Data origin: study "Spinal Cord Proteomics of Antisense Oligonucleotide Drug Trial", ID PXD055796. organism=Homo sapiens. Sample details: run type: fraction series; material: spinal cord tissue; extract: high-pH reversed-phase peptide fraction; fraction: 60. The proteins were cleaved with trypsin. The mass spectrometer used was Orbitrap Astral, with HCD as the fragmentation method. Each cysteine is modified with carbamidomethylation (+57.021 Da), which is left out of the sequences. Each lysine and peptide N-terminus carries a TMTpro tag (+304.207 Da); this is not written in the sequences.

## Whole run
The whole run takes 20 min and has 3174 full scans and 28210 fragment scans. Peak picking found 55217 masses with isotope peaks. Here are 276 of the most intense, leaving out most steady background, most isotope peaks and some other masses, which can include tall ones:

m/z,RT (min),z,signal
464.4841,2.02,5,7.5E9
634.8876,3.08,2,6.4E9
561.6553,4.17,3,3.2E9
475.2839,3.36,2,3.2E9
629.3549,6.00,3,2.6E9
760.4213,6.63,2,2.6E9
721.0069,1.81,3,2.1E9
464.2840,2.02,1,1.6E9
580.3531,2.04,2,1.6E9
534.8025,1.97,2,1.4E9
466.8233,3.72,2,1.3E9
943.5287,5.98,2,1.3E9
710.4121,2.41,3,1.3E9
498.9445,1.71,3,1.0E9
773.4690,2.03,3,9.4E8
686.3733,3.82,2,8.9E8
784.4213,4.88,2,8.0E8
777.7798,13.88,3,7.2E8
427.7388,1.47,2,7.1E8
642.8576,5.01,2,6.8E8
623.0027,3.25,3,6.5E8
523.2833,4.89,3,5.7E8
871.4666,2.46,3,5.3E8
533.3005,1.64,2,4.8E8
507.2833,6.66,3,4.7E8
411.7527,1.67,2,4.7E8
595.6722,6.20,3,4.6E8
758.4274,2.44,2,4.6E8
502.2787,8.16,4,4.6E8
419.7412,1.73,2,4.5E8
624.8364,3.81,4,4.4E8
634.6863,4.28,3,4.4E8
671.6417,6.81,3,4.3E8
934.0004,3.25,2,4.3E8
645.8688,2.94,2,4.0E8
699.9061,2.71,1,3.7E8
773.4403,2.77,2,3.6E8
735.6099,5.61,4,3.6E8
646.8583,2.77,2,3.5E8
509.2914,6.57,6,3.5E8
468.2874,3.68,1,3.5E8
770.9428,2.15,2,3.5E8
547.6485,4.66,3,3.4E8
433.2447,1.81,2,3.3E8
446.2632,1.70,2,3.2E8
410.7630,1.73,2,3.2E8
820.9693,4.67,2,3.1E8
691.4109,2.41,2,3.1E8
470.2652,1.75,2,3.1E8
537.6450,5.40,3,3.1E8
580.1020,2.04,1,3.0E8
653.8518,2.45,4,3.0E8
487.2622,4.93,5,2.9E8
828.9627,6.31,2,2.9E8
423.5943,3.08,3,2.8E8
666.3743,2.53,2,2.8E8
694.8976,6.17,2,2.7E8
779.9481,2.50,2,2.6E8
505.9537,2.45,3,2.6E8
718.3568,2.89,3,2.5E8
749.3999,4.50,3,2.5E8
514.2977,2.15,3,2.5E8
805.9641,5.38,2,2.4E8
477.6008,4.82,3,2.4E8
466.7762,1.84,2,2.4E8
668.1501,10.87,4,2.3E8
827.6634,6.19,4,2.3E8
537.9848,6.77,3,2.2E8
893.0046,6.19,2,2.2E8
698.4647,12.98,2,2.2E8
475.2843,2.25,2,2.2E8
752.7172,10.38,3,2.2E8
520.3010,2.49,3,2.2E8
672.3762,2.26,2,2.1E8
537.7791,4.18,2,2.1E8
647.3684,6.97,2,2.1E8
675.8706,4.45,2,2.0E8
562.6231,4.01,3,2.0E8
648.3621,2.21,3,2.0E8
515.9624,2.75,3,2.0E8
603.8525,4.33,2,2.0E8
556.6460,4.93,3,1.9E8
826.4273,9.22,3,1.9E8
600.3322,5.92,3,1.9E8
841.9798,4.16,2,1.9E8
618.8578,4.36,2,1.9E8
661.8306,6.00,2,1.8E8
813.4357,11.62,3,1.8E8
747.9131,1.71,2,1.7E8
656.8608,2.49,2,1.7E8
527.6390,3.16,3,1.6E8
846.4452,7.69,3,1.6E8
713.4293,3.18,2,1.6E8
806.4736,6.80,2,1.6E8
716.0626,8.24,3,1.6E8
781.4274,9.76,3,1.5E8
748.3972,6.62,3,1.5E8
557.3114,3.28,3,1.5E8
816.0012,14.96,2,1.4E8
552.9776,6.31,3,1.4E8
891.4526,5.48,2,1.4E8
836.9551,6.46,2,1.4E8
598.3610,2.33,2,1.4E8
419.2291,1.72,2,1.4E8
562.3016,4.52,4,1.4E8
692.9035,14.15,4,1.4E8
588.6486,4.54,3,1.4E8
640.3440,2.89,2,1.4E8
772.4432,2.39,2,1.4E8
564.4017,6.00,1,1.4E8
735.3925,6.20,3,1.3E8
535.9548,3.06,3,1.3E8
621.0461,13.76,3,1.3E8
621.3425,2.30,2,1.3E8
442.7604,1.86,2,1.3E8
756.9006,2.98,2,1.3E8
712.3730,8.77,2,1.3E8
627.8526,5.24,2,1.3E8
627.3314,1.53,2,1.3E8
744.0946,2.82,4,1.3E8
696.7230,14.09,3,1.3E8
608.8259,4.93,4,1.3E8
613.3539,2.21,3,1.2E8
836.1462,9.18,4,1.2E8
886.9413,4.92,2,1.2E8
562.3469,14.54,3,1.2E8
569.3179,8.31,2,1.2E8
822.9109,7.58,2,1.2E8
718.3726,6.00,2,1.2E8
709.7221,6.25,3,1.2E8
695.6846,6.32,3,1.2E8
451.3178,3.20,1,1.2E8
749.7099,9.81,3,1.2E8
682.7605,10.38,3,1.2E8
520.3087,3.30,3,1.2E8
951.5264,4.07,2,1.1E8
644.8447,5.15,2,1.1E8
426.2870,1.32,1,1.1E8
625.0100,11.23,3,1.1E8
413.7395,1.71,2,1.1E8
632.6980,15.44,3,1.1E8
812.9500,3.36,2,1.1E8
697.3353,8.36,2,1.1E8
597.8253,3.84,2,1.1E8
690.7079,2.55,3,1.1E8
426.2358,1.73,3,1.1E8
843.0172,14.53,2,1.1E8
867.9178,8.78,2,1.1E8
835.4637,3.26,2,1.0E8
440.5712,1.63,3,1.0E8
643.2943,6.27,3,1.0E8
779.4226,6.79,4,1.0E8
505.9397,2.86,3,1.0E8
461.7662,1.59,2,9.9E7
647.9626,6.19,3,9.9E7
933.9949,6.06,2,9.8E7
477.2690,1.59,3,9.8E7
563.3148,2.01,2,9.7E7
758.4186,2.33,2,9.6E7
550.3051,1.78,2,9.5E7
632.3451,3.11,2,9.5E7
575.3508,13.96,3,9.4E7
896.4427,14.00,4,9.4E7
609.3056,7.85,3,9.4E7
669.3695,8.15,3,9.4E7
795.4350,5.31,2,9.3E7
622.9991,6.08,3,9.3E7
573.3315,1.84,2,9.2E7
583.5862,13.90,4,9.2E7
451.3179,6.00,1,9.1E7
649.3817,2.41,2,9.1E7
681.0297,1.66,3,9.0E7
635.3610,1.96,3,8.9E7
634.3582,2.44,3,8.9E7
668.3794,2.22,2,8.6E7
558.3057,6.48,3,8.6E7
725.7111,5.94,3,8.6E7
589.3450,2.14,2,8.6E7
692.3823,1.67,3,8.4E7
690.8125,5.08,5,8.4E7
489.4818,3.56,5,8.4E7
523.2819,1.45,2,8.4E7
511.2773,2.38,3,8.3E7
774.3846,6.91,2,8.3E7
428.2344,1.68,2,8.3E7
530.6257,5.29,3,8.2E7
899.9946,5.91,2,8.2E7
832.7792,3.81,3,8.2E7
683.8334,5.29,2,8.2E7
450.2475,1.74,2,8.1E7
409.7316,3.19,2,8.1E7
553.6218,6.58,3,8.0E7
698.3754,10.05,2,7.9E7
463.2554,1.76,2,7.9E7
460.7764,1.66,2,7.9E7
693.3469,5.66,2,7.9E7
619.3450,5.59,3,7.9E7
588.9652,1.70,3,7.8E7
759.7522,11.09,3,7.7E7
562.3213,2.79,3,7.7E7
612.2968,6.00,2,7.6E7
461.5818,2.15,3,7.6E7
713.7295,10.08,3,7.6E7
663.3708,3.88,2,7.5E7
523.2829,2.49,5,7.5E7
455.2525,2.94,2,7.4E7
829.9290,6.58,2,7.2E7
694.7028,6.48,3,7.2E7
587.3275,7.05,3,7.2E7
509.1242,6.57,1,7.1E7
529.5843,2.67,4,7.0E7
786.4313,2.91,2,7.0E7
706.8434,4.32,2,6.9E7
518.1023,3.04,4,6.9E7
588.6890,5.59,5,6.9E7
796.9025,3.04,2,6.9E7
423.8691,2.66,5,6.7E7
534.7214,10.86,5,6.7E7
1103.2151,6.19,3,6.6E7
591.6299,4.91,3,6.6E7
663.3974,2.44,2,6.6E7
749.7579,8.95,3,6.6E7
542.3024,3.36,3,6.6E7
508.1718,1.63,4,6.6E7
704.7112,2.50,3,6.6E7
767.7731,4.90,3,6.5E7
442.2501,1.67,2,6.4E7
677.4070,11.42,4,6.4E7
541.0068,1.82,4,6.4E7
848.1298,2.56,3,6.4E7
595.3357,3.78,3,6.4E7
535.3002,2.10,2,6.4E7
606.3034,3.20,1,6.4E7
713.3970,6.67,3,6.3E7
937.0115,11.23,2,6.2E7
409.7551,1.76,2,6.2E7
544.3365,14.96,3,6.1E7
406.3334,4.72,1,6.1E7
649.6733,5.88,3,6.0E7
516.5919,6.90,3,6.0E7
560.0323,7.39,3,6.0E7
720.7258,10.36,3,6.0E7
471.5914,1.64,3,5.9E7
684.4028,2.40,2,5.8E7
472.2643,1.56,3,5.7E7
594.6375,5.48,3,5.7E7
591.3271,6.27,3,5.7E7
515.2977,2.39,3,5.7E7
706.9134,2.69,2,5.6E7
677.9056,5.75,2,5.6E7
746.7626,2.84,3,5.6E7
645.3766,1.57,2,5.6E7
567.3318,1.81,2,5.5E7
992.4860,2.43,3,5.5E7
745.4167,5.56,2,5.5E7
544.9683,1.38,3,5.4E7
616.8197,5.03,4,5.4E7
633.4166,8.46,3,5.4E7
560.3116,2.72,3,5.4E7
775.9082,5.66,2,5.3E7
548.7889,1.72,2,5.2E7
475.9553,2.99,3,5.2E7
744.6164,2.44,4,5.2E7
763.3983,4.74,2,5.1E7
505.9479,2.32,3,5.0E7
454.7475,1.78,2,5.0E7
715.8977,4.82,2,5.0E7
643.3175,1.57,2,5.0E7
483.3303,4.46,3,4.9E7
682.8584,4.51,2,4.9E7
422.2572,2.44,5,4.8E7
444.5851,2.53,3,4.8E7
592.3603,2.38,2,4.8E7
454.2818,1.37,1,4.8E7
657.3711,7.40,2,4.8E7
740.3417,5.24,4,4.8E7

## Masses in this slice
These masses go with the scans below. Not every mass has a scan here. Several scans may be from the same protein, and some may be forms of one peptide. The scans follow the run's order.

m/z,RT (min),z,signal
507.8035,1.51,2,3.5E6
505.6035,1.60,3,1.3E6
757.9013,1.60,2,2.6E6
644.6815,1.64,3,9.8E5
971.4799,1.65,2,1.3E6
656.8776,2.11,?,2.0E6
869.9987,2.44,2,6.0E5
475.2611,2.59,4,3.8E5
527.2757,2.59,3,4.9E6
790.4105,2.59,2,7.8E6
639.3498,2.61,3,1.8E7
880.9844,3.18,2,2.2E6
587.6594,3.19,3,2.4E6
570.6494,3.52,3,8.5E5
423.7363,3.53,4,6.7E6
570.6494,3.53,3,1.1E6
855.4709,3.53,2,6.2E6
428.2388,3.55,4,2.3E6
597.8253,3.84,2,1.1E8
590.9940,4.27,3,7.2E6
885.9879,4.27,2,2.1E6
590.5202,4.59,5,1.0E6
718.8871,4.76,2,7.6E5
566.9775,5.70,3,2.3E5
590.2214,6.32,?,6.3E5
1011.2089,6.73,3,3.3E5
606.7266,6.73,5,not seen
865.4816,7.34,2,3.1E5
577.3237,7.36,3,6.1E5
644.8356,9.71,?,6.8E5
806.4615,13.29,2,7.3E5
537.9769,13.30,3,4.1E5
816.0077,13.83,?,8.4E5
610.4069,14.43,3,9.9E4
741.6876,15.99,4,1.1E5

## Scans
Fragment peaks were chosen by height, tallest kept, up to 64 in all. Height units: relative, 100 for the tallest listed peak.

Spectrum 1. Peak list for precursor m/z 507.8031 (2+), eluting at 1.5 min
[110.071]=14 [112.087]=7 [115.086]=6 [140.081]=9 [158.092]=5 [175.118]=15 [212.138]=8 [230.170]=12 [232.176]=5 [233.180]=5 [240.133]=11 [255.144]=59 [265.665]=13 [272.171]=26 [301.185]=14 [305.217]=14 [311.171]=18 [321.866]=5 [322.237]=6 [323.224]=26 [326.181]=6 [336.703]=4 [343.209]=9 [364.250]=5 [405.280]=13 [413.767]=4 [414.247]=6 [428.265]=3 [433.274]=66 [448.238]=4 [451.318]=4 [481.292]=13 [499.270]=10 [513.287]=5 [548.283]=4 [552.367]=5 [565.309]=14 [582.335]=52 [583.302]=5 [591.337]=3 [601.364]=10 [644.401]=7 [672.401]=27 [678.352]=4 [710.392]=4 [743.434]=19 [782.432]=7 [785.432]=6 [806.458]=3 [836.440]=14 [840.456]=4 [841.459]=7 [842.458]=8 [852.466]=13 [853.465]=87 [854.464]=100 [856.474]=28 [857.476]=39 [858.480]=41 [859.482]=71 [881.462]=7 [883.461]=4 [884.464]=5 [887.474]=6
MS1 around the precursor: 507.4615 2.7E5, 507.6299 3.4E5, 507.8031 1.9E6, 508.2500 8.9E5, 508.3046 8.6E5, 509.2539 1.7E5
Proposed sequence: QPAAAPR
Reliability: secure, 99%
Protein: Microtubule-associated protein tau (MAPT, P10636)
Assigned peaks: 175.118 -> y1, 272.171 -> y2, 343.209 -> y3, 414.247 -> y4, 582.335 -> y6, 433.274 -> b1, 601.364 -> b3, 672.401 -> b4, 743.434 -> b5, 158.092 -> y1-NH3, 255.144 -> y2-NH3, 326.181 -> y3-NH3, 565.309 -> y6-NH3, 405.280 -> a1, 644.401 -> a4, 240.133 -> int(PAA), 311.171 -> int(PAAA), 112.087 -> imm. R-NH3, 305.217 -> intact tag

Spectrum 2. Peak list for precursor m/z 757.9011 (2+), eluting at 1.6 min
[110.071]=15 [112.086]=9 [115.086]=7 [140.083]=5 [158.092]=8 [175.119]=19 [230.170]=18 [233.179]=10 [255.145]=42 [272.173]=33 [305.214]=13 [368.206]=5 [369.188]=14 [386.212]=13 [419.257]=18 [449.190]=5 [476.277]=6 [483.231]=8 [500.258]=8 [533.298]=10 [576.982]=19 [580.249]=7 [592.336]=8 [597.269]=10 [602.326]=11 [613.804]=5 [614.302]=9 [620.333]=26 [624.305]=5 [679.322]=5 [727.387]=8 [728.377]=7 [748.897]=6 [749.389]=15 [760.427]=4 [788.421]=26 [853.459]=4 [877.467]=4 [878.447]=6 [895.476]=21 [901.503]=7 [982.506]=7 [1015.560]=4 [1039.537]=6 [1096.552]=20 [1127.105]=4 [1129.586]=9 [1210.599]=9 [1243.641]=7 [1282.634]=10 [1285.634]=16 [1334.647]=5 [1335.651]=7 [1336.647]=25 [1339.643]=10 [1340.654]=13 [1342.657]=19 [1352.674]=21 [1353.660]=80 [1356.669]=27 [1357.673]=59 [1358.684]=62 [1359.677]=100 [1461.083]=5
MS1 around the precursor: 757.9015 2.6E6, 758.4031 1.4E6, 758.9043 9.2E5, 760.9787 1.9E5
Proposed sequence: NGGSPALNNNPR
Reliability: secure, 99%
Protein: Phospholipid phosphatase 3 (PLPP3, O14495)
Assigned peaks: 175.119 -> y1, 272.173 -> y2, 386.212 -> y3, 500.258 -> y4, 614.302 -> y5, 727.387 -> y6, 895.476 -> y8, 982.506 -> y9, 1039.537 -> y10, 1096.552 -> y11, 419.257 -> b1, 476.277 -> b2, 533.298 -> b3, 620.333 -> b4, 788.421 -> b6, 901.503 -> b7, 1015.560 -> b8, 1129.586 -> b9, 1243.641 -> b10, 158.092 -> y1-NH3, 255.145 -> y2-NH3, 368.206 -> y3-H2O, 369.188 -> y3-NH3, 483.231 -> y4-NH3, 597.269 -> y5-NH3, 878.447 -> y8-NH3, 602.326 -> b4-H2O, 592.336 -> a4, 760.427 -> a6, 748.897 -> parent-H2O²⁺, 749.389 -> parent-NH3²⁺, 112.086 -> imm. R-NH3, 305.214 -> intact tag

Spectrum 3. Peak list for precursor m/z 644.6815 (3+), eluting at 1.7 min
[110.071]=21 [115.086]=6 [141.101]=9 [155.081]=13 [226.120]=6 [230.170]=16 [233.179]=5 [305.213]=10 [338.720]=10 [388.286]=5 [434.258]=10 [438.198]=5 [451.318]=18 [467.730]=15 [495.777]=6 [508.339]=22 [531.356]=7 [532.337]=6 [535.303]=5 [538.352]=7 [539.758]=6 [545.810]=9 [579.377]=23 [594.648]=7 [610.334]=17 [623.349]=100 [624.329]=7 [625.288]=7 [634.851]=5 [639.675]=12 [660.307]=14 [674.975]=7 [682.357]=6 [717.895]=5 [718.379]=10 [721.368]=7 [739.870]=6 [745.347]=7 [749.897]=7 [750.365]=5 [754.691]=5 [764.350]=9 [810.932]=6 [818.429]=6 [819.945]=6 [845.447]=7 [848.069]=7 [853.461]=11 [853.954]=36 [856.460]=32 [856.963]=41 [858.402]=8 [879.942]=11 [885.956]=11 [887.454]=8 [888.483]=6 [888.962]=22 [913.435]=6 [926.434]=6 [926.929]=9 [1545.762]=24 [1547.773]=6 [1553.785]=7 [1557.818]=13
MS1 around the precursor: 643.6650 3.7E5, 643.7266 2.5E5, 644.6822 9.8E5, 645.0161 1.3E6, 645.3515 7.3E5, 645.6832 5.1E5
Proposed sequence: ETEGLRQEM[Oxidation]SK
Reliability: probable, 90%
Protein: Apolipoprotein A-I (APOA1, P02647)
Assigned peaks: 451.318 -> y1, 538.352 -> y2, 634.851 -> y8²⁺, 749.897 -> y10²⁺, 434.258 -> b1, 535.303 -> b2, 721.368 -> b4, 495.777 -> b6²⁺, 624.329 -> b8²⁺, 717.895 -> y10-CH4SO²⁺, 623.349 -> parent-CH4SO³⁺, 305.213 -> intact tag

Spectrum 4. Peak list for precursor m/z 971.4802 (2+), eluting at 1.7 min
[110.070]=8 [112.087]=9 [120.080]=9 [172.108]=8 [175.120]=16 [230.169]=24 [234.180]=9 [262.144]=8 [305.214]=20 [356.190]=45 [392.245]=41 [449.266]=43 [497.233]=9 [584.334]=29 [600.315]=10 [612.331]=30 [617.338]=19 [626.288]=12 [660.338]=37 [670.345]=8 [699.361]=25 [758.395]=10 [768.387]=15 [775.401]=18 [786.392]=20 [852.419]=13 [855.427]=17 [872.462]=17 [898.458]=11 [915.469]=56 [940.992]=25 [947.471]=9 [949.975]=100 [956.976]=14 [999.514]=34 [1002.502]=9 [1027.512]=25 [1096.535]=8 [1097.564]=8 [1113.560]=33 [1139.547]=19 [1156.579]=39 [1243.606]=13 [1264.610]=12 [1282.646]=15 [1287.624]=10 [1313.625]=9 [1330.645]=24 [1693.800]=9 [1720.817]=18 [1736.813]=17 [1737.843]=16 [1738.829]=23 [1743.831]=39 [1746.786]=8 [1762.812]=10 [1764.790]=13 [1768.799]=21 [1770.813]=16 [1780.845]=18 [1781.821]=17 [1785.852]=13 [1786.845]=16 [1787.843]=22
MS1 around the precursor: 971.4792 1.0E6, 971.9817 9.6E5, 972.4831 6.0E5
Proposed sequence: SGYSSPGSPGTPGSR[Deamidated]SR
Reliability: probable, 90%
Protein: Microtubule-associated protein tau (MAPT, P10636)
Assigned peaks: 175.120 -> y1, 660.338 -> y6, 915.469 -> y9, 1002.502 -> y10, 1156.579 -> y12, 1243.606 -> y13, 1330.645 -> y14, 392.245 -> b1, 449.266 -> b2, 612.331 -> b3, 699.361 -> b4, 786.392 -> b5, 1027.512 -> b8, 1282.646 -> b11, 1139.547 -> y12-NH3, 1313.625 -> y14-NH3, 768.387 -> b5-H2O, 1264.610 -> b11-H2O, 584.334 -> a3, 999.514 -> a8, 112.087 -> imm. R-NH3, 305.214 -> intact tag

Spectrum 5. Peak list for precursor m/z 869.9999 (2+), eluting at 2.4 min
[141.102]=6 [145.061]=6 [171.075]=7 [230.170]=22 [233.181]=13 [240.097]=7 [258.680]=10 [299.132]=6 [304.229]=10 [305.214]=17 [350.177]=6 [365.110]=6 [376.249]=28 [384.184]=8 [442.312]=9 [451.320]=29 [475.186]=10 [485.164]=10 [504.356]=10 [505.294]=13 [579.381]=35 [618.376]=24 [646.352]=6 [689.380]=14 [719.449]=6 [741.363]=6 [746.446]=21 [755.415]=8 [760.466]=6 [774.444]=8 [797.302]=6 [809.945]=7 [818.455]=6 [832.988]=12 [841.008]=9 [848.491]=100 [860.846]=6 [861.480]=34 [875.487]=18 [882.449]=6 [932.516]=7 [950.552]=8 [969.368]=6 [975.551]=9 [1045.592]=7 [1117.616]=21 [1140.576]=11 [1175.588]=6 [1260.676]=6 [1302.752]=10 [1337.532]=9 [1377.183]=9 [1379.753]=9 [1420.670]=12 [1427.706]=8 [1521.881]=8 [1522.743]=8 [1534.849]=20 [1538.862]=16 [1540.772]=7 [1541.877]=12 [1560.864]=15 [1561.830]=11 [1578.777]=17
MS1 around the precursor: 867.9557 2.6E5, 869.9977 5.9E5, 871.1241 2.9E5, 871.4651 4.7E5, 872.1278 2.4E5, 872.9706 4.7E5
Proposed sequence: AELQEGARQ[Deamidated]K
Reliability: favoured, 80%
Other possibilities: AELQEGARQK via the M+1 peak (outside chance, 10%)
Protein: Apolipoprotein A-I (APOA1, P02647)
Assigned peaks (best match): 451.320 -> y1, 376.249 -> b1, 505.294 -> b2, 618.376 -> b3, 746.446 -> b4, 875.487 -> b5, 932.516 -> b6, 719.449 -> y3-NH3, 975.551 -> y6-H2O, 861.480 -> parent-NH3²⁺, 305.214 -> intact tag

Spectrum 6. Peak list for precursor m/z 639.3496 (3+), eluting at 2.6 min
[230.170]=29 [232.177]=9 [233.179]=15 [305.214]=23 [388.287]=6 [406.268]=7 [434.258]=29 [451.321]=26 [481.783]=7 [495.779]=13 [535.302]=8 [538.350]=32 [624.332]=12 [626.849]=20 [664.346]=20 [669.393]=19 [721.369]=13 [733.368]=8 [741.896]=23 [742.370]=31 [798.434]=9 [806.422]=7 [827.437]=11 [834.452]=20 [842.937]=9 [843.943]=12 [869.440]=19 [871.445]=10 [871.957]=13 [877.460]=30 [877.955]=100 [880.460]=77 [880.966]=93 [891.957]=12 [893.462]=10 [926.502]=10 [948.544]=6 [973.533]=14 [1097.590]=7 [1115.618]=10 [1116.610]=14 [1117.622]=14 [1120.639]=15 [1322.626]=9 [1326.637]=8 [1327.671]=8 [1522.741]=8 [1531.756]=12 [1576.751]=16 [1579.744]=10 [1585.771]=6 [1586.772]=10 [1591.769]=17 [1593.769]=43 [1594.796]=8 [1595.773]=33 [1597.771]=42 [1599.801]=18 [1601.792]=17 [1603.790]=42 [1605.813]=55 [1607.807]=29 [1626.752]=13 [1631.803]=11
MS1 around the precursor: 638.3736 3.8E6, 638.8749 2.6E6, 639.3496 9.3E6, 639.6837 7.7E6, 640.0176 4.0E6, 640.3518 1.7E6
Against scan 3, the neutral mass is about 16.00 Da lighter. Recurring here: scan 3's b1, b2, b4, b6²⁺, b8²⁺, y1 and y2. Moved by the same mass, divided by the ion's charge: that scan's y8²⁺ to 626.849, y10²⁺ to 741.896.
Proposed sequence: ETEGLRQEMSK
Reliability: secure, 99%
Protein: Apolipoprotein A-I (APOA1, P02647)
Assigned peaks: 451.321 -> y1, 538.350 -> y2, 669.393 -> y3, 798.434 -> y4, 926.502 -> y5, 626.849 -> y8²⁺, 741.896 -> y10²⁺, 434.258 -> b1, 535.302 -> b2, 664.346 -> b3, 721.369 -> b4, 834.452 -> b5, 495.779 -> b6²⁺, 624.332 -> b8²⁺, 733.368 -> b10²⁺, 973.533 -> b6-NH3, 406.268 -> a1, 305.214 -> intact tag

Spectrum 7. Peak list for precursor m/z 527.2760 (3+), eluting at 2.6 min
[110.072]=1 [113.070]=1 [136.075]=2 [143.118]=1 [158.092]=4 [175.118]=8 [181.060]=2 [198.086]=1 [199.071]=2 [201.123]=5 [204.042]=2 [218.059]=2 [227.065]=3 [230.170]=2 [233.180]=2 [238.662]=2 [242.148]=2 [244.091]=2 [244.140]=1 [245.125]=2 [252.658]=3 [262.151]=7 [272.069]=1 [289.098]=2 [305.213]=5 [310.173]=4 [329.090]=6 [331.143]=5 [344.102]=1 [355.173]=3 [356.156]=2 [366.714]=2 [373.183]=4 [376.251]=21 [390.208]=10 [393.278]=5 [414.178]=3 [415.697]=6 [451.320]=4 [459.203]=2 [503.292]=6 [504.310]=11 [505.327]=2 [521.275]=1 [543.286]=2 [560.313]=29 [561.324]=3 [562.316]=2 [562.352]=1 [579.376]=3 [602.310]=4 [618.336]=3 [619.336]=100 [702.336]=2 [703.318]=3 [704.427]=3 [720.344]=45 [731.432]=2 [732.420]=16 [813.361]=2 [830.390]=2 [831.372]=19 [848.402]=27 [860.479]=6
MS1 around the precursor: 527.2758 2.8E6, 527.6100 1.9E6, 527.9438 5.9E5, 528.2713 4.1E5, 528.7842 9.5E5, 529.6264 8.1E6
Proposed sequence: AQDIQCGLQSR
Reliability: secure, 99%
Protein: NudC domain-containing protein 2 (NUDCD2, Q8WVJ2)
Assigned peaks: 175.118 -> y1, 262.151 -> y2, 390.208 -> y3, 503.292 -> y4, 560.313 -> y5, 720.344 -> y6, 848.402 -> y7, 376.251 -> b1, 504.310 -> b2, 619.336 -> b3, 732.420 -> b4, 860.479 -> b5, 158.092 -> y1-NH3, 244.140 -> y2-H2O, 245.125 -> y2-NH3, 373.183 -> y3-NH3, 543.286 -> y5-NH3, 702.336 -> y6-H2O, 703.318 -> y6-NH3, 830.390 -> y7-H2O, 831.372 -> y7-NH3, 415.697 -> y7-H2O²⁺, 602.310 -> b3-NH3, 704.427 -> a4, 521.275 -> parent-H2O³⁺, 218.059 -> int(CG), 242.148 -> int(IQ), 244.091 -> int(QD), 289.098 -> int(QC), 331.143 -> int(CGL), 459.203 -> int(IQCG), 305.213 -> intact tag

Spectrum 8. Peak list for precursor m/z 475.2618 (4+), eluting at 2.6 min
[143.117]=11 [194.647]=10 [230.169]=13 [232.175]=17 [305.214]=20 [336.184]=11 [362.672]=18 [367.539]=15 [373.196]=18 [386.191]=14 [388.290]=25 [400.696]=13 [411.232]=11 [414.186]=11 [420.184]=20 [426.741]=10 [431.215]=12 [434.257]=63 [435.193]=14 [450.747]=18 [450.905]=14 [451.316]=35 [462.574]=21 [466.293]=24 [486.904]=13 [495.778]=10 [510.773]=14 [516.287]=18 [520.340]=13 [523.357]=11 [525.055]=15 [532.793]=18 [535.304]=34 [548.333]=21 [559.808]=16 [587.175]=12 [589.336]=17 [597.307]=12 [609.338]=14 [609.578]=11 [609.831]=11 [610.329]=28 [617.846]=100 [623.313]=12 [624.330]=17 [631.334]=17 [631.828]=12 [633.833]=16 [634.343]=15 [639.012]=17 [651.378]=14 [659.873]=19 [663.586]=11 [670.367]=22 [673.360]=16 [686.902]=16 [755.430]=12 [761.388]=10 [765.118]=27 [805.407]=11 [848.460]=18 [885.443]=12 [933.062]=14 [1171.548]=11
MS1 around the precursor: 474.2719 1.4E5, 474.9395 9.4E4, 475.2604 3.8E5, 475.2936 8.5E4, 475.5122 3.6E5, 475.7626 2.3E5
Compared with scan 6, this peptide measures about 18.01 Da lighter. Recurring here: scan 6's b1, b2, b6²⁺, b8²⁺ and y1. Shifted by that mass, divided by the ion's charge: that scan's y2 to 520.340, y3 to 651.378, y8²⁺ to 617.846.
Proposed sequence: ETEGLRQEMS[Dehydrated]K
Reliability: probable, 90%
Protein: Apolipoprotein A-I (APOA1, P02647)
Assigned peaks: 451.316 -> y1, 520.340 -> y2, 651.378 -> y3, 532.793 -> y6²⁺, 589.336 -> y7²⁺, 617.846 -> y8²⁺, 434.257 -> b1, 535.304 -> b2, 495.778 -> b6²⁺, 559.808 -> b7²⁺, 624.330 -> b8²⁺, 609.338 -> y8-NH3²⁺, 673.360 -> y9-H2O²⁺, 305.214 -> intact tag

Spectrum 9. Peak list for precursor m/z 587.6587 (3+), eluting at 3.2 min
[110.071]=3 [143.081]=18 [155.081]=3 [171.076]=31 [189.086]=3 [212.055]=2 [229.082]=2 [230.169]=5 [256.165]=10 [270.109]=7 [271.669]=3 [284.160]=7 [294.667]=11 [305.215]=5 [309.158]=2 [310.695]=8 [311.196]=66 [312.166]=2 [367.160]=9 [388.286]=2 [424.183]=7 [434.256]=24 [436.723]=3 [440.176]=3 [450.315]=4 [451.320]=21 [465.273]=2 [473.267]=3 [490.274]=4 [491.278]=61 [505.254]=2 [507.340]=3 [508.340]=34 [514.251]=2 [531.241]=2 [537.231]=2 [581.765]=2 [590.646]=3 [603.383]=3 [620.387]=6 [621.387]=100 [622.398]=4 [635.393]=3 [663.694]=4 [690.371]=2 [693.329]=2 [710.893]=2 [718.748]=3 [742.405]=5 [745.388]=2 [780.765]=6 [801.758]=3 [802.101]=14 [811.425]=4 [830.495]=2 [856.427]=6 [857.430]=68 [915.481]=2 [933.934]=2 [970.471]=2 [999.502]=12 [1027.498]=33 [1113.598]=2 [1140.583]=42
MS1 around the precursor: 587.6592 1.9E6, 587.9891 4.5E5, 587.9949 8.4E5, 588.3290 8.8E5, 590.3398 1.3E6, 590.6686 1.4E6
Proposed sequence: EGPPGDP[Oxidation]GLP[Oxidation]GK
Reliability: probable, 90%
Protein: Collagen alpha-1(XXI) chain (COL21A1, Q96P44) (or a close relative)
Assigned peaks: 451.320 -> y1, 508.340 -> y2, 621.387 -> y3, 311.196 -> y3²⁺, 434.256 -> b1, 491.278 -> b2, 742.405 -> b5, 857.430 -> b6, 970.471 -> b7, 1027.498 -> b8, 1140.583 -> b9, 473.267 -> b2-H2O, 999.502 -> a8, 143.081 -> int(P[Oxidation]G-CO), 155.081 -> int(GP), 171.076 -> int(P[Oxidation]G), 229.082 -> int(DP[Oxidation]), 270.109 -> int(PGD), 284.160 -> int(P[Oxidation]GL), 367.160 -> int(PPGD), 440.176 -> int(PGDP[Oxidation]G), 537.231 -> int(PPGDP[Oxidation]G), 305.215 -> intact tag

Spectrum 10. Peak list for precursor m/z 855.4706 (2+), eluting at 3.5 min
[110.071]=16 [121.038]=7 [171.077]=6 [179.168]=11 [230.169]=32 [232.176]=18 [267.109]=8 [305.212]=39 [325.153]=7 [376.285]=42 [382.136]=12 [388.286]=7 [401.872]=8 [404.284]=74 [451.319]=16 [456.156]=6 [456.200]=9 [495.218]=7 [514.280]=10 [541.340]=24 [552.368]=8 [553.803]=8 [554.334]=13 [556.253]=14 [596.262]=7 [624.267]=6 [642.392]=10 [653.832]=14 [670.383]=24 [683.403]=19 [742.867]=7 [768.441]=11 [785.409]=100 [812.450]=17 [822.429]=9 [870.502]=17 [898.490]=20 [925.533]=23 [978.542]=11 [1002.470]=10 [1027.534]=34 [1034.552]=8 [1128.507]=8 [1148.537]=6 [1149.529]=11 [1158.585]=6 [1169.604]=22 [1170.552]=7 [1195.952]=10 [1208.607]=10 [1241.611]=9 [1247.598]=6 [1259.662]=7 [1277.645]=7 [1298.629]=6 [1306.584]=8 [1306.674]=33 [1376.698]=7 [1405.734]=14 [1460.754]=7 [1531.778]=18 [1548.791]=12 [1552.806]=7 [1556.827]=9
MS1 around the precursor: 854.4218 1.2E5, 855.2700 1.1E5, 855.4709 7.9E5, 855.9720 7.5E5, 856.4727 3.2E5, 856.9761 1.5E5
Proposed sequence: VHEDIEMTK
Reliability: secure, 99%
Protein: Excitatory amino acid transporter 2 (SLC1A2, P43004)
Assigned peaks: 451.319 -> y1, 552.368 -> y2, 683.403 -> y3, 812.450 -> y4, 925.533 -> y5, 1169.604 -> y7, 1306.674 -> y8, 653.832 -> y8²⁺, 404.284 -> b1, 541.340 -> b2, 670.383 -> b3, 785.409 -> b4, 898.490 -> b5, 1027.534 -> b6, 514.280 -> b6²⁺, 1158.585 -> b7, 1241.611 -> b8-H2O, 376.285 -> a1, 642.392 -> a3, 870.502 -> a5, 267.109 -> int(HE), 382.136 -> int(HED), 495.218 -> int(HEDI), 110.071 -> imm. H, 305.212 -> intact tag

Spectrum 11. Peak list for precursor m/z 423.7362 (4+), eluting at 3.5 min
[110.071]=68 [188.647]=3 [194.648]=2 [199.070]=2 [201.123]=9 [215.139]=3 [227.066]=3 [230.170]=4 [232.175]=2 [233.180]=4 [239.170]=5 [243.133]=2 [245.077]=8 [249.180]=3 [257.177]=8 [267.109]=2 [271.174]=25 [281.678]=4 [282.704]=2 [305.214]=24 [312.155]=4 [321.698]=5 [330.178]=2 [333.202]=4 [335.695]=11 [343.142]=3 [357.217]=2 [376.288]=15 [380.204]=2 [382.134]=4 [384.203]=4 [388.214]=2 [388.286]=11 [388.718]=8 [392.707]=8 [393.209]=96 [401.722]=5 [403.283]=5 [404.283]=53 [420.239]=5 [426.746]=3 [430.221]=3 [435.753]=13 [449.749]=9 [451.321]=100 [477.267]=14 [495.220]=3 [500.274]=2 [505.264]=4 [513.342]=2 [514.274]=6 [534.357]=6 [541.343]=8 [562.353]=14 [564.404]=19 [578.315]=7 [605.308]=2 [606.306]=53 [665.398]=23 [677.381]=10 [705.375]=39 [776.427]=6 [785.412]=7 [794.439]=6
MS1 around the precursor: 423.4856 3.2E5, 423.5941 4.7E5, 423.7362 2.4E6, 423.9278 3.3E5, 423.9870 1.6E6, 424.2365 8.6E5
Compared with scan 10, this peptide measures about 18.01 Da lighter. The peaks in common include that scan's b1, b2, b4, b6²⁺ and y1. Shifted by that mass: scan 10's y2 to 534.357, y3 to 665.398, y4 to 794.439.
Proposed sequence: VHEDIEMT[Dehydrated]K
Reliability: probable, 90%
Protein: Excitatory amino acid transporter 2 (SLC1A2, P43004)
Assigned peaks: 451.321 -> y1, 534.357 -> y2, 665.398 -> y3, 333.202 -> y3²⁺, 794.439 -> y4, 430.221 -> y8³⁺, 404.283 -> b1, 541.343 -> b2, 271.174 -> b2²⁺, 335.695 -> b3²⁺, 785.412 -> b4, 393.209 -> b4²⁺, 449.749 -> b5²⁺, 514.274 -> b6²⁺, 776.427 -> y4-H2O, 388.718 -> y4-H2O²⁺, 384.203 -> b4-H2O²⁺, 505.264 -> b6-H2O²⁺, 376.288 -> a1, 513.342 -> a2, 215.139 -> int(IE-CO), 227.066 -> int(ED-H2O), 243.133 -> int(IE), 245.077 -> int(ED), 267.109 -> int(HE), 382.134 -> int(HED), 495.220 -> int(HEDI), 110.071 -> imm. H, 305.214 -> intact tag

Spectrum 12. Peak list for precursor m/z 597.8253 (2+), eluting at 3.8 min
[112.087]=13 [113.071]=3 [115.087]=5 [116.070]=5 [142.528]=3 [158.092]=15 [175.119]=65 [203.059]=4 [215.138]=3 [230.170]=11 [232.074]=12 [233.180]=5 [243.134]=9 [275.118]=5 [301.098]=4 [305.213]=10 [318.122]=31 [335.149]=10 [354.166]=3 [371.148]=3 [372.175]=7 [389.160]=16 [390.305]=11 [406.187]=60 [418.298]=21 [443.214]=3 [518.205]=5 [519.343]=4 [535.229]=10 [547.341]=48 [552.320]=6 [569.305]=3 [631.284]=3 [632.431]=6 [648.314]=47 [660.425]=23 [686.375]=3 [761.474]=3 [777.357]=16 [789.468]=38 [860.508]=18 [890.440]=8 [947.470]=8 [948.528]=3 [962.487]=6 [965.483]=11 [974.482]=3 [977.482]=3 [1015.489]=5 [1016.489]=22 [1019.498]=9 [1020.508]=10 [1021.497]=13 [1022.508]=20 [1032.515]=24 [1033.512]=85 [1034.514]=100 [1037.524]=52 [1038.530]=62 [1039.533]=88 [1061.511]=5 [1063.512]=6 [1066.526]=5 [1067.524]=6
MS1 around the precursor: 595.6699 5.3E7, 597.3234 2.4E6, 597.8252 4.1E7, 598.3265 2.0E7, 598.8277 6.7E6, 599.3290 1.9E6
Proposed sequence: LELEACR
Reliability: uncertain, 55%
Other possibilities: ELLEACR (outside chance, 15%); none of these (outside chance, 30%)
Assigned peaks (best match): 175.119 -> y1, 335.149 -> y2, 406.187 -> y3, 535.229 -> y4, 648.314 -> y5, 777.357 -> y6, 418.298 -> b1, 547.341 -> b2, 660.425 -> b3, 789.468 -> b4, 860.508 -> b5, 158.092 -> y1-NH3, 318.122 -> y2-NH3, 389.160 -> y3-NH3, 518.205 -> y4-NH3, 631.284 -> y5-NH3, 390.305 -> a1, 519.343 -> a2, 632.431 -> a3, 761.474 -> a4, 354.166 -> int(ELE-H2O), 372.175 -> int(ELE), 443.214 -> int(ELEA), 112.087 -> imm. R-NH3, 305.213 -> intact tag

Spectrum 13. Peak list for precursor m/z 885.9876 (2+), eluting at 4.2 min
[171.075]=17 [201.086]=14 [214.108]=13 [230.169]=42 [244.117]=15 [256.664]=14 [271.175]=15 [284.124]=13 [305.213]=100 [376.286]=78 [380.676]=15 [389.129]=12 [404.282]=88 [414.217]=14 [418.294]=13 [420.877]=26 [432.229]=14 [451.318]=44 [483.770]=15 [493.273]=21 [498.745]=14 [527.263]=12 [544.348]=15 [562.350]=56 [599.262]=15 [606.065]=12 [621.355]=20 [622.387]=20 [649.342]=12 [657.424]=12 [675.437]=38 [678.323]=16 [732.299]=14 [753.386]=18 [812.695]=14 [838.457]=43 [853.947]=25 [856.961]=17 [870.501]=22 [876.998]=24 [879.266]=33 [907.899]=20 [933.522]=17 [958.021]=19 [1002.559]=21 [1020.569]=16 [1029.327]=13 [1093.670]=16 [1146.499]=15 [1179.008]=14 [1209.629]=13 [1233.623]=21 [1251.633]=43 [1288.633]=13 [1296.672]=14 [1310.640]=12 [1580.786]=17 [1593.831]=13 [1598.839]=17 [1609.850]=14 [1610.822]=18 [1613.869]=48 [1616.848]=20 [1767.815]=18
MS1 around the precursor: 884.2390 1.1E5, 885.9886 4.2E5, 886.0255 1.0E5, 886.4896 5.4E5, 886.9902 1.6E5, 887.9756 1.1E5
Proposed sequence: VASLEESEGNK
Reliability: secure, 99%
Protein: Cytoskeleton-associated protein 4 (CKAP4, Q07065)
Assigned peaks: 451.318 -> y1, 622.387 -> y3, 838.457 -> y5, 1209.629 -> y8, 1296.672 -> y9, 404.282 -> b1, 562.350 -> b3, 675.437 -> b4, 933.522 -> b6, 1020.569 -> b7, 544.348 -> b3-H2O, 657.424 -> b4-H2O, 1002.559 -> b7-H2O, 376.286 -> a1, 876.998 -> parent-H2O²⁺, 305.213 -> intact tag

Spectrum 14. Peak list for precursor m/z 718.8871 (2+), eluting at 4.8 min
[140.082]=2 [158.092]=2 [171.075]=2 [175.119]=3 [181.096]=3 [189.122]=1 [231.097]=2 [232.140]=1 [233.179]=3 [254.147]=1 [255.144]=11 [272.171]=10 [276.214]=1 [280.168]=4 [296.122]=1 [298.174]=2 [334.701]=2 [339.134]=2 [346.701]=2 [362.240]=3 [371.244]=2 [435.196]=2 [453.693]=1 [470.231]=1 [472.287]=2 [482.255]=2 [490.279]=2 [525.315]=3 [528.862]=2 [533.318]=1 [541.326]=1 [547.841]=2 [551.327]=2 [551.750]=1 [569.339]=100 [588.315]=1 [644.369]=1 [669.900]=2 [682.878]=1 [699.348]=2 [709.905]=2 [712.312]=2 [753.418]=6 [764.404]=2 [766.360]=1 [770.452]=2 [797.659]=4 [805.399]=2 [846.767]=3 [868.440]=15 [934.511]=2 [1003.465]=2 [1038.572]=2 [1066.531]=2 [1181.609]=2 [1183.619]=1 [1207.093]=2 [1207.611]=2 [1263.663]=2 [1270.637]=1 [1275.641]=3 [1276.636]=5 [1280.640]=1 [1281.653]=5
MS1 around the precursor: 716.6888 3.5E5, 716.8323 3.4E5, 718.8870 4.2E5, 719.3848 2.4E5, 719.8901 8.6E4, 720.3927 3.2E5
Proposed sequence: GYLDDPTVPR
Reliability: secure, 99%
Protein: Glucose-6-phosphate 1-dehydrogenase (G6PD, P11413)
Assigned peaks: 175.119 -> y1, 272.171 -> y2, 371.244 -> y3, 472.287 -> y4, 569.339 -> y5, 362.240 -> b1, 753.418 -> b4, 868.440 -> b5, 1066.531 -> b7, 158.092 -> y1-NH3, 255.144 -> y2-NH3, 551.327 -> y5-H2O, 280.168 -> int(PTV-H2O), 298.174 -> int(PTV)

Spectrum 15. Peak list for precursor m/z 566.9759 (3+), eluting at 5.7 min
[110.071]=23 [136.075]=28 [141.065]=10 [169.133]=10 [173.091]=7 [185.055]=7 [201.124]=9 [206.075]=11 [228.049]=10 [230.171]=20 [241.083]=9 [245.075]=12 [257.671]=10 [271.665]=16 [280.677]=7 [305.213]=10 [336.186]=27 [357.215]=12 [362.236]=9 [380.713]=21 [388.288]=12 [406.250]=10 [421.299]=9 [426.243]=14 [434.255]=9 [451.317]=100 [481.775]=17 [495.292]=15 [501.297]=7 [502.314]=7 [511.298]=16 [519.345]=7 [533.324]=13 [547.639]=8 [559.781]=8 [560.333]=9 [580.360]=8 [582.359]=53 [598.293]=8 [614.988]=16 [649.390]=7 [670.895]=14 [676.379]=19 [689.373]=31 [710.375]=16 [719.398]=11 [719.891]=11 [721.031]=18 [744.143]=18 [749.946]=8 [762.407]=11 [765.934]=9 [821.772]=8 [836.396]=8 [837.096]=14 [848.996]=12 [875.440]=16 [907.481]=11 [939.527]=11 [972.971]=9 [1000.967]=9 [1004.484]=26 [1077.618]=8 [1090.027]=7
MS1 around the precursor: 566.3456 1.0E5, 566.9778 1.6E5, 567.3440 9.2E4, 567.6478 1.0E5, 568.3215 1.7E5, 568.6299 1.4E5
Proposed sequence: GPTEADELMK
Reliability: secure, 99%
Protein: Glucose-6-phosphate 1-dehydrogenase (G6PD, P11413)
Assigned peaks: 451.317 -> y1, 582.359 -> y2, 939.527 -> y5, 362.236 -> b1, 560.333 -> b3, 689.373 -> b4, 875.440 -> b6, 1004.484 -> b7, 305.213 -> intact tag

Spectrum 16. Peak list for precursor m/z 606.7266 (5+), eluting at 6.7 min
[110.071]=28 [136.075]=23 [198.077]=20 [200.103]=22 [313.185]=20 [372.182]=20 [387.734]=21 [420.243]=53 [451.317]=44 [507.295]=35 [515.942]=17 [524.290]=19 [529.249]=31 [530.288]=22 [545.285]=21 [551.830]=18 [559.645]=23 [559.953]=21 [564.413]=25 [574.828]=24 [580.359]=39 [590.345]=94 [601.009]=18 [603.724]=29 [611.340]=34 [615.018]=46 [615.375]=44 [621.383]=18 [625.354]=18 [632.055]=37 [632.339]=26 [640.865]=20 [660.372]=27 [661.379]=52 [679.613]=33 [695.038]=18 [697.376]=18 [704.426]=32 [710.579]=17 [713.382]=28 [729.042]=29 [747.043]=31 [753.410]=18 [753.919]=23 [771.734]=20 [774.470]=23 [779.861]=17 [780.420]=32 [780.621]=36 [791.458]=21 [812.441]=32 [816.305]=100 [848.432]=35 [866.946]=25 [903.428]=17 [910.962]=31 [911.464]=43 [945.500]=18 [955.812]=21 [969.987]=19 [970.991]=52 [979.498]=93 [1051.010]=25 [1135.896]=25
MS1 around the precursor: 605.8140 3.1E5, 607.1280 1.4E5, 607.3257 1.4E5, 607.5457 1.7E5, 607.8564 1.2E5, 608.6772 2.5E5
Proposed sequence: DLGALAQVHAENGDIVEEEQKR
Reliability: secure, 99%
Protein: Dihydropyrimidinase-related protein 4 (DPYSL4, O14531)
Assigned peaks: 611.340 -> y7²⁺, 910.962 -> y13²⁺, 979.498 -> y14²⁺, 729.042 -> y16³⁺, 420.243 -> b1, 590.345 -> b3, 661.379 -> b4, 774.470 -> b5, 640.865 -> b10²⁺, 848.432 -> b14²⁺, 866.946 -> y12-NH3²⁺, 970.991 -> y14-NH3²⁺, 753.410 -> b12-H2O²⁺, 945.500 -> b16-H2O²⁺, 313.185 -> int(LAQ), 110.071 -> imm. H, 753.919 -> b12-H2O²⁺ M+1, 911.464 -> y13²⁺ M+1

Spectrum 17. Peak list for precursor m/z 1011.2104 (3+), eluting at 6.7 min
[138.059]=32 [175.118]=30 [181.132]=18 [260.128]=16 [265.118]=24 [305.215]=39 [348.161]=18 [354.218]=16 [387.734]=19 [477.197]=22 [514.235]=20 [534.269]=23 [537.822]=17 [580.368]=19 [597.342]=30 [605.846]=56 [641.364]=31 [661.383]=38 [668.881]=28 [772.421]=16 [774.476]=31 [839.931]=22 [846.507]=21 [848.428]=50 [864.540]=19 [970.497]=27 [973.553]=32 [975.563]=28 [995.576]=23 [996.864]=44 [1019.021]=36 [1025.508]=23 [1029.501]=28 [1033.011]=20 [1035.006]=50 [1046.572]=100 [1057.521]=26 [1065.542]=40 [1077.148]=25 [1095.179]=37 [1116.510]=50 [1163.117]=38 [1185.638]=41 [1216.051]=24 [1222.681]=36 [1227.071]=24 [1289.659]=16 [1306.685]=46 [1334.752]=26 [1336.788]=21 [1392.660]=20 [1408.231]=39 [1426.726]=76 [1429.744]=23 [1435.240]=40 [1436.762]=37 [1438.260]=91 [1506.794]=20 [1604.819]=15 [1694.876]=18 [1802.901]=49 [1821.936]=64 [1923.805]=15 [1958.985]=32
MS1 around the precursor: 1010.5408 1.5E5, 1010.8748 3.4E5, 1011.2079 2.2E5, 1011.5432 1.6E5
Proposed sequence: DLGALAQVHAENGDIVEEEQKR via the M+2 peak
Reliability: favoured, 75%
Other possibilities: none of these (outside chance, 25%)
Protein: Dihydropyrimidinase-related protein 4 (DPYSL4, O14531), if the peptide is right
Assigned peaks: 175.118 -> y1, 1334.752 -> y8, 1506.794 -> y10, 661.383 -> b4, 774.476 -> b5, 973.553 -> b7, 848.428 -> b14²⁺, 1019.021 -> b17²⁺, 846.507 -> y4-H2O, 975.563 -> y5-H2O, 1802.901 -> y13-H2O, 970.497 -> y14-H2O²⁺, 839.931 -> b14-NH3²⁺, 305.215 -> intact tag

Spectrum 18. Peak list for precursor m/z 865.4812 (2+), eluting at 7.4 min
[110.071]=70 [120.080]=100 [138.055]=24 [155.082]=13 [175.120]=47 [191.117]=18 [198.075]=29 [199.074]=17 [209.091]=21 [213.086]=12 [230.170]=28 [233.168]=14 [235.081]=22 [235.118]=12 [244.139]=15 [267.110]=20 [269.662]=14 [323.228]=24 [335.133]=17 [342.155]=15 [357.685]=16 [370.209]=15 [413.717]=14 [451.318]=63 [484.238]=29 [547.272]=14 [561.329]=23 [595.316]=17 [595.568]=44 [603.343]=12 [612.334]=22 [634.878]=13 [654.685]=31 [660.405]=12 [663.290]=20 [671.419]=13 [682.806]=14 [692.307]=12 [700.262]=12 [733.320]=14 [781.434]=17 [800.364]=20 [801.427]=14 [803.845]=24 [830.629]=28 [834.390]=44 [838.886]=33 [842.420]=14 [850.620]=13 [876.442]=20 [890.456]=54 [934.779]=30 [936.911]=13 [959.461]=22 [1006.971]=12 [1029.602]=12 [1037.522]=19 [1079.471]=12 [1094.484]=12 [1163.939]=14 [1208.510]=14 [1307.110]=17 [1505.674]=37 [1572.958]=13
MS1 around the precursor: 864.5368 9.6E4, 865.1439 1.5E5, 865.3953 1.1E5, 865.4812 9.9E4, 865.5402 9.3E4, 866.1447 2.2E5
Proposed sequence: GQAVDDFIEK
Reliability: secure, 98%
Protein: 6-phosphogluconate dehydrogenase, decarboxylating (PGD, P52209)
Assigned peaks: 451.318 -> y1, 561.329 -> b3, 660.405 -> b4, 890.456 -> b6, 1037.522 -> b7, 612.334 -> y8-NH3²⁺, 120.080 -> imm. F

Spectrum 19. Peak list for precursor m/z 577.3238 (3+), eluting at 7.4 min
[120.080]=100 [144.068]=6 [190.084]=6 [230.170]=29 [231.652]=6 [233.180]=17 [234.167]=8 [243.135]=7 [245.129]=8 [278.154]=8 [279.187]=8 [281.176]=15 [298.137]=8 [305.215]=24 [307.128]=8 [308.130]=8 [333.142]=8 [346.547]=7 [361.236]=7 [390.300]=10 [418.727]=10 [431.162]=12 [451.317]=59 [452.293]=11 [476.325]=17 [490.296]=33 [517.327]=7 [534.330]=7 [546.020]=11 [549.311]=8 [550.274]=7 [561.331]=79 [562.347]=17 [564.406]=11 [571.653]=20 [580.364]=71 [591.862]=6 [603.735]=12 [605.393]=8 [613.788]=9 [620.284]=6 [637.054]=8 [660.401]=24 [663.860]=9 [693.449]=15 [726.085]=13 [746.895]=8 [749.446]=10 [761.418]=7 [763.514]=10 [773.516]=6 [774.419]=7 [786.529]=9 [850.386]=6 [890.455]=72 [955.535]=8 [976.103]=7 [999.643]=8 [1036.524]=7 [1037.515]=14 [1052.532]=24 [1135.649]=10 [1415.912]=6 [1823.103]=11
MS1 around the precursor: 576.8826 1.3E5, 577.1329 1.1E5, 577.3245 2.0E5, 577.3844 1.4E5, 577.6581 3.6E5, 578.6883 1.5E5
Same neutral mass as scan 18, in a different charge state and at about the same time. Shared peaks include that scan's b3, b4, b6, b7 and y1.
Proposed sequence: GQAVDDFIEK
Reliability: secure, 99%
Protein: 6-phosphogluconate dehydrogenase, decarboxylating (PGD, P52209)
Assigned peaks: 451.317 -> y1, 580.364 -> y2, 693.449 -> y3, 955.535 -> y5, 490.296 -> b2, 561.331 -> b3, 660.401 -> b4, 890.455 -> b6, 1037.515 -> b7, 562.347 -> y2-H2O, 571.653 -> parent-NH3³⁺, 243.135 -> int(IE), 120.080 -> imm. F, 305.215 -> intact tag

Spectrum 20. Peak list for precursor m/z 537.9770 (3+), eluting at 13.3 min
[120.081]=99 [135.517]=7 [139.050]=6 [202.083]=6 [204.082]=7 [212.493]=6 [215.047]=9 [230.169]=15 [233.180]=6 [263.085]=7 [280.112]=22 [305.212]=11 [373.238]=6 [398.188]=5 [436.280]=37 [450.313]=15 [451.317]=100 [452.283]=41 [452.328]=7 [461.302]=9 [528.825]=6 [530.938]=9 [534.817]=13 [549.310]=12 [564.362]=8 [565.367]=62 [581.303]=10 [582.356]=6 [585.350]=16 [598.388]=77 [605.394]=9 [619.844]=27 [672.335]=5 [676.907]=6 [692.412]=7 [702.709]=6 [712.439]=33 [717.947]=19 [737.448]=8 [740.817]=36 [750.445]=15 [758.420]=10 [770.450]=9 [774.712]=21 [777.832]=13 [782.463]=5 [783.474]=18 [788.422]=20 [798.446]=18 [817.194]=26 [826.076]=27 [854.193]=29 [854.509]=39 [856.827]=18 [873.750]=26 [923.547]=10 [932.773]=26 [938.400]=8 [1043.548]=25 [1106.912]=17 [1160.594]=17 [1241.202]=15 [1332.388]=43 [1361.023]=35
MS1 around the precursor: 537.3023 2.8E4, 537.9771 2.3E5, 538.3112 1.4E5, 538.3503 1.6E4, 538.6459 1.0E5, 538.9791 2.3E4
Proposed sequence: FLFAACFK
Reliability: secure, 99%
Protein: Leucine-rich repeat LGI family member 4 (LGI4, Q8N135)
Assigned peaks: 451.317 -> y1, 598.388 -> y2, 758.420 -> y3, 452.283 -> b1, 565.367 -> b2, 712.439 -> b3, 783.474 -> b4, 854.509 -> b5, 120.081 -> imm. F, 305.212 -> intact tag

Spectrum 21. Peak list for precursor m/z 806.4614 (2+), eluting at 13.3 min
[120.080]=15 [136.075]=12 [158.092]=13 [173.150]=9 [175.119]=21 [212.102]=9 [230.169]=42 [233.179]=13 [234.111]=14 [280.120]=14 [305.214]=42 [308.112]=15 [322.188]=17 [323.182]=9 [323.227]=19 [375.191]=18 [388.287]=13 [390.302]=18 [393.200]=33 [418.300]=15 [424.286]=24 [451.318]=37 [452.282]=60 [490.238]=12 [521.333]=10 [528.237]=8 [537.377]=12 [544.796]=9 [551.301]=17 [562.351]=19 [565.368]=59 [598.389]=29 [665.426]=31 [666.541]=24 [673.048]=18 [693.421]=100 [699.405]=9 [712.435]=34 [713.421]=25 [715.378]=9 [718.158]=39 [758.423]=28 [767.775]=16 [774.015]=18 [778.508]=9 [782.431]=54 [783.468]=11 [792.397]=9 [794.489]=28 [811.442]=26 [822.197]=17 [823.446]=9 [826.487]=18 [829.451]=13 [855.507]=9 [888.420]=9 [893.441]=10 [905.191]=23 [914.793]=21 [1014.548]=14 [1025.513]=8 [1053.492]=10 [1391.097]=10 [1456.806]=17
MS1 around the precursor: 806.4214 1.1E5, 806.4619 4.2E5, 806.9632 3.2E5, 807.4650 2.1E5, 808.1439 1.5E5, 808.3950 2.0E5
The same neutral mass as scan 20, at another charge and at about the same time. The peaks in common include that scan's b1, b2, b3, b4, y1, y2 and y3.
Proposed sequence: FLFAACFK
Reliability: secure, 99%
Protein: Leucine-rich repeat LGI family member 4 (LGI4, Q8N135)
Assigned peaks: 451.318 -> y1, 598.389 -> y2, 758.423 -> y3, 829.451 -> y4, 452.282 -> b1, 565.368 -> b2, 712.435 -> b3, 783.468 -> b4, 1014.548 -> b6, 811.442 -> y4-H2O, 424.286 -> a1, 537.377 -> a2, 120.080 -> imm. F, 305.214 -> intact tag

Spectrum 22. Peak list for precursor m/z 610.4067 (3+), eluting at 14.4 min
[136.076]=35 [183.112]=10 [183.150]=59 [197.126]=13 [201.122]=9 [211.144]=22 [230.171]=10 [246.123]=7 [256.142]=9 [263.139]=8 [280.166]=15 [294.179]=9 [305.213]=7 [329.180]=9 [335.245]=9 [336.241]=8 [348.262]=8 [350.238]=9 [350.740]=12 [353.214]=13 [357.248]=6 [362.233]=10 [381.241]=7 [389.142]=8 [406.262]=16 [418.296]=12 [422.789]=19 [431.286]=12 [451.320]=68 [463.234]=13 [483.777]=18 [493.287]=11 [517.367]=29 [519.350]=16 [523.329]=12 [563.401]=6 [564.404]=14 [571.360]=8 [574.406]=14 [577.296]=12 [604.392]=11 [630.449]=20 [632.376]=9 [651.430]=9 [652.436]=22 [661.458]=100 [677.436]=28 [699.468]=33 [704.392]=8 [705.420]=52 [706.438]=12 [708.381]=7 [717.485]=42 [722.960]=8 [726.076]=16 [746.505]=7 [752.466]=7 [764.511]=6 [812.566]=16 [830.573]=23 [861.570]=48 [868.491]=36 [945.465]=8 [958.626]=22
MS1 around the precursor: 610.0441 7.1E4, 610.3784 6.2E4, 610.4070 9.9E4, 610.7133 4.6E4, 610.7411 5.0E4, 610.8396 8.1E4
Proposed sequence: LVLSLQPIPLK
Reliability: secure, 99%
Protein: DNA repair protein complementing XP-C cells (XPC, Q01831)
Assigned peaks: 451.320 -> y1, 564.404 -> y2, 661.458 -> y3, 418.296 -> b1, 517.367 -> b2, 630.449 -> b3, 717.485 -> b4, 830.573 -> b5, 958.626 -> b6, 699.468 -> b4-H2O, 329.180 -> int(SLQ), 305.213 -> intact tag

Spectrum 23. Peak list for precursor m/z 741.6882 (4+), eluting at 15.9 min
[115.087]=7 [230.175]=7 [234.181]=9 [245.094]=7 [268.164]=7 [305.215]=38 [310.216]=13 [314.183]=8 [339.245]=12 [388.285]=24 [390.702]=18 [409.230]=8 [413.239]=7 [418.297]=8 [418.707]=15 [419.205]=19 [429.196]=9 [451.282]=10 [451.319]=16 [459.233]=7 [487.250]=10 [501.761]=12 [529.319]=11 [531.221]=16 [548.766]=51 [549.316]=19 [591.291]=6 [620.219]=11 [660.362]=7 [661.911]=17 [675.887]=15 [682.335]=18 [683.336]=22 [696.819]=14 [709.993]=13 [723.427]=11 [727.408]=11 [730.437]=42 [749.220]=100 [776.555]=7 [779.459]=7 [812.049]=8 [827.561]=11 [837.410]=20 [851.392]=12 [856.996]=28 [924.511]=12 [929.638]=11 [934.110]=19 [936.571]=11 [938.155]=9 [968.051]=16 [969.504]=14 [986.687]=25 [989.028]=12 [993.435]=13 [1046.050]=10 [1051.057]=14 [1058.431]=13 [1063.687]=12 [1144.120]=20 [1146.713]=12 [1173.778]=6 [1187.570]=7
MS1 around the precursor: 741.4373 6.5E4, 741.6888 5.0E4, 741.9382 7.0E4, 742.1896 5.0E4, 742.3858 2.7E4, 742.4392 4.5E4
Proposed sequence: FDDPGLM[Oxidation]LMGFKPLVLLK via the M+1 peak
Reliability: favoured, 65%
Other possibilities: FDDP[Oxidation]GLMLMGFKPLVLLK via the M+1 peak (outside chance, 25%); none of these (outside chance, 10%)
Protein: X-ray repair cross-complementing protein 6 (XRCC6, P12956)
Assigned peaks (best match): 451.319 -> y1, 339.245 -> y3²⁺, 776.555 -> y4, 986.687 -> y6, 709.993 -> y7²⁺, 812.049 -> y9²⁺, 934.110 -> y11²⁺, 682.335 -> b3, 989.028 -> b12²⁺, 305.215 -> intact tag, 683.336 -> b3 M+1

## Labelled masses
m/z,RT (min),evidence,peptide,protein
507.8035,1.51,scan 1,QPAAAPR,MAPT
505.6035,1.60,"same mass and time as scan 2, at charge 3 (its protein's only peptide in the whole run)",NGGSPALNNNPR,PLPP3 (rests on one peptide)
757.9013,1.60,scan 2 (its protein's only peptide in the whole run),NGGSPALNNNPR,PLPP3 (rests on one peptide)
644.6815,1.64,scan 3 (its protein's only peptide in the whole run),ETEGLRQEM[Oxidation]SK,APOA1 (rests on one peptide)
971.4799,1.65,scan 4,SGYSSPGSPGTPGSR[Deamidated]SR,MAPT
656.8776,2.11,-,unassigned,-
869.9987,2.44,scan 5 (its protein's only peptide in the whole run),AELQEGARQ[Deamidated]K (uncertain),APOA1 (rests on one peptide)
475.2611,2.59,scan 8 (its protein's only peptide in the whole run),ETEGLRQEMS[Dehydrated]K,APOA1 (rests on one peptide)
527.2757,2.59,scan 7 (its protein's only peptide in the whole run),AQDIQCGLQSR,NUDCD2 (rests on one peptide)
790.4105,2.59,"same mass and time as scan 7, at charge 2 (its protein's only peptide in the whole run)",AQDIQCGLQSR,NUDCD2 (rests on one peptide)
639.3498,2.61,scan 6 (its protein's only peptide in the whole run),ETEGLRQEMSK,APOA1 (rests on one peptide)
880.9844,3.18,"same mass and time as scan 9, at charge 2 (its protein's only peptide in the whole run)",EGPPGDP[Oxidation]GLP[Oxidation]GK,COL21A1 (or a close relative) (rests on one peptide)
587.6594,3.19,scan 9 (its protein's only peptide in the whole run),EGPPGDP[Oxidation]GLP[Oxidation]GK,COL21A1 (or a close relative) (rests on one peptide)
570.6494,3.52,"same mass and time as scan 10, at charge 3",VHEDIEMTK,SLC1A2
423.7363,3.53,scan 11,VHEDIEMT[Dehydrated]K,SLC1A2
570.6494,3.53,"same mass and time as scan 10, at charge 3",VHEDIEMTK,SLC1A2
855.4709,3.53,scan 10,VHEDIEMTK,SLC1A2
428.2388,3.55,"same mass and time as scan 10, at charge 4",VHEDIEMTK,SLC1A2
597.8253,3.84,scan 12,LELEACR (uncertain),-
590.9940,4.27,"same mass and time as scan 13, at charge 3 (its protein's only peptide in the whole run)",VASLEESEGNK,CKAP4 (rests on one peptide)
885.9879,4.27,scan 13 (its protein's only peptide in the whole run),VASLEESEGNK,CKAP4 (rests on one peptide)
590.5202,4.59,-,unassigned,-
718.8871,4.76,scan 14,GYLDDPTVPR,G6PD
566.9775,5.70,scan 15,GPTEADELMK,G6PD
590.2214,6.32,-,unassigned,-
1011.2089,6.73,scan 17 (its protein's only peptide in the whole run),DLGALAQVHAENGDIVEEEQKR via the M+2 peak (uncertain),"DPYSL4, if the peptide is right (rests on one peptide)"
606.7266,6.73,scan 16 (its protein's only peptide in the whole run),DLGALAQVHAENGDIVEEEQKR,DPYSL4 (rests on one peptide)
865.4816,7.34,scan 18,GQAVDDFIEK,PGD
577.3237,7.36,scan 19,GQAVDDFIEK,PGD
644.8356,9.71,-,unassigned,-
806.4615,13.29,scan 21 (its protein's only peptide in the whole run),FLFAACFK,LGI4 (rests on one peptide)
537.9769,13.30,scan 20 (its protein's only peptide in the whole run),FLFAACFK,LGI4 (rests on one peptide)
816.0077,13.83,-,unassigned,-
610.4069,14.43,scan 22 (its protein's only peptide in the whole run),LVLSLQPIPLK,XPC (rests on one peptide)
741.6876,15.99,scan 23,FDDPGLM[Oxidation]LMGFKPLVLLK via the M+1 peak (site uncertain),XRCC6

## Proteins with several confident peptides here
- Scans 1 and 4: 2 peptides of Microtubule-associated protein tau (MAPT, P10636). These scans cover residues 358-364 and 512-528 of its 758 residues.
- Scans 3, 5, 6 and 8: 2 peptides of Apolipoprotein A-I (APOA1, P02647). These scans cover residues 102-112 and 148-157 of its 267 residues.
- Scans 14 and 15: 2 peptides of Glucose-6-phosphate 1-dehydrogenase (G6PD, P11413). These scans cover residues 321-330 and 488-497 of its 515 residues.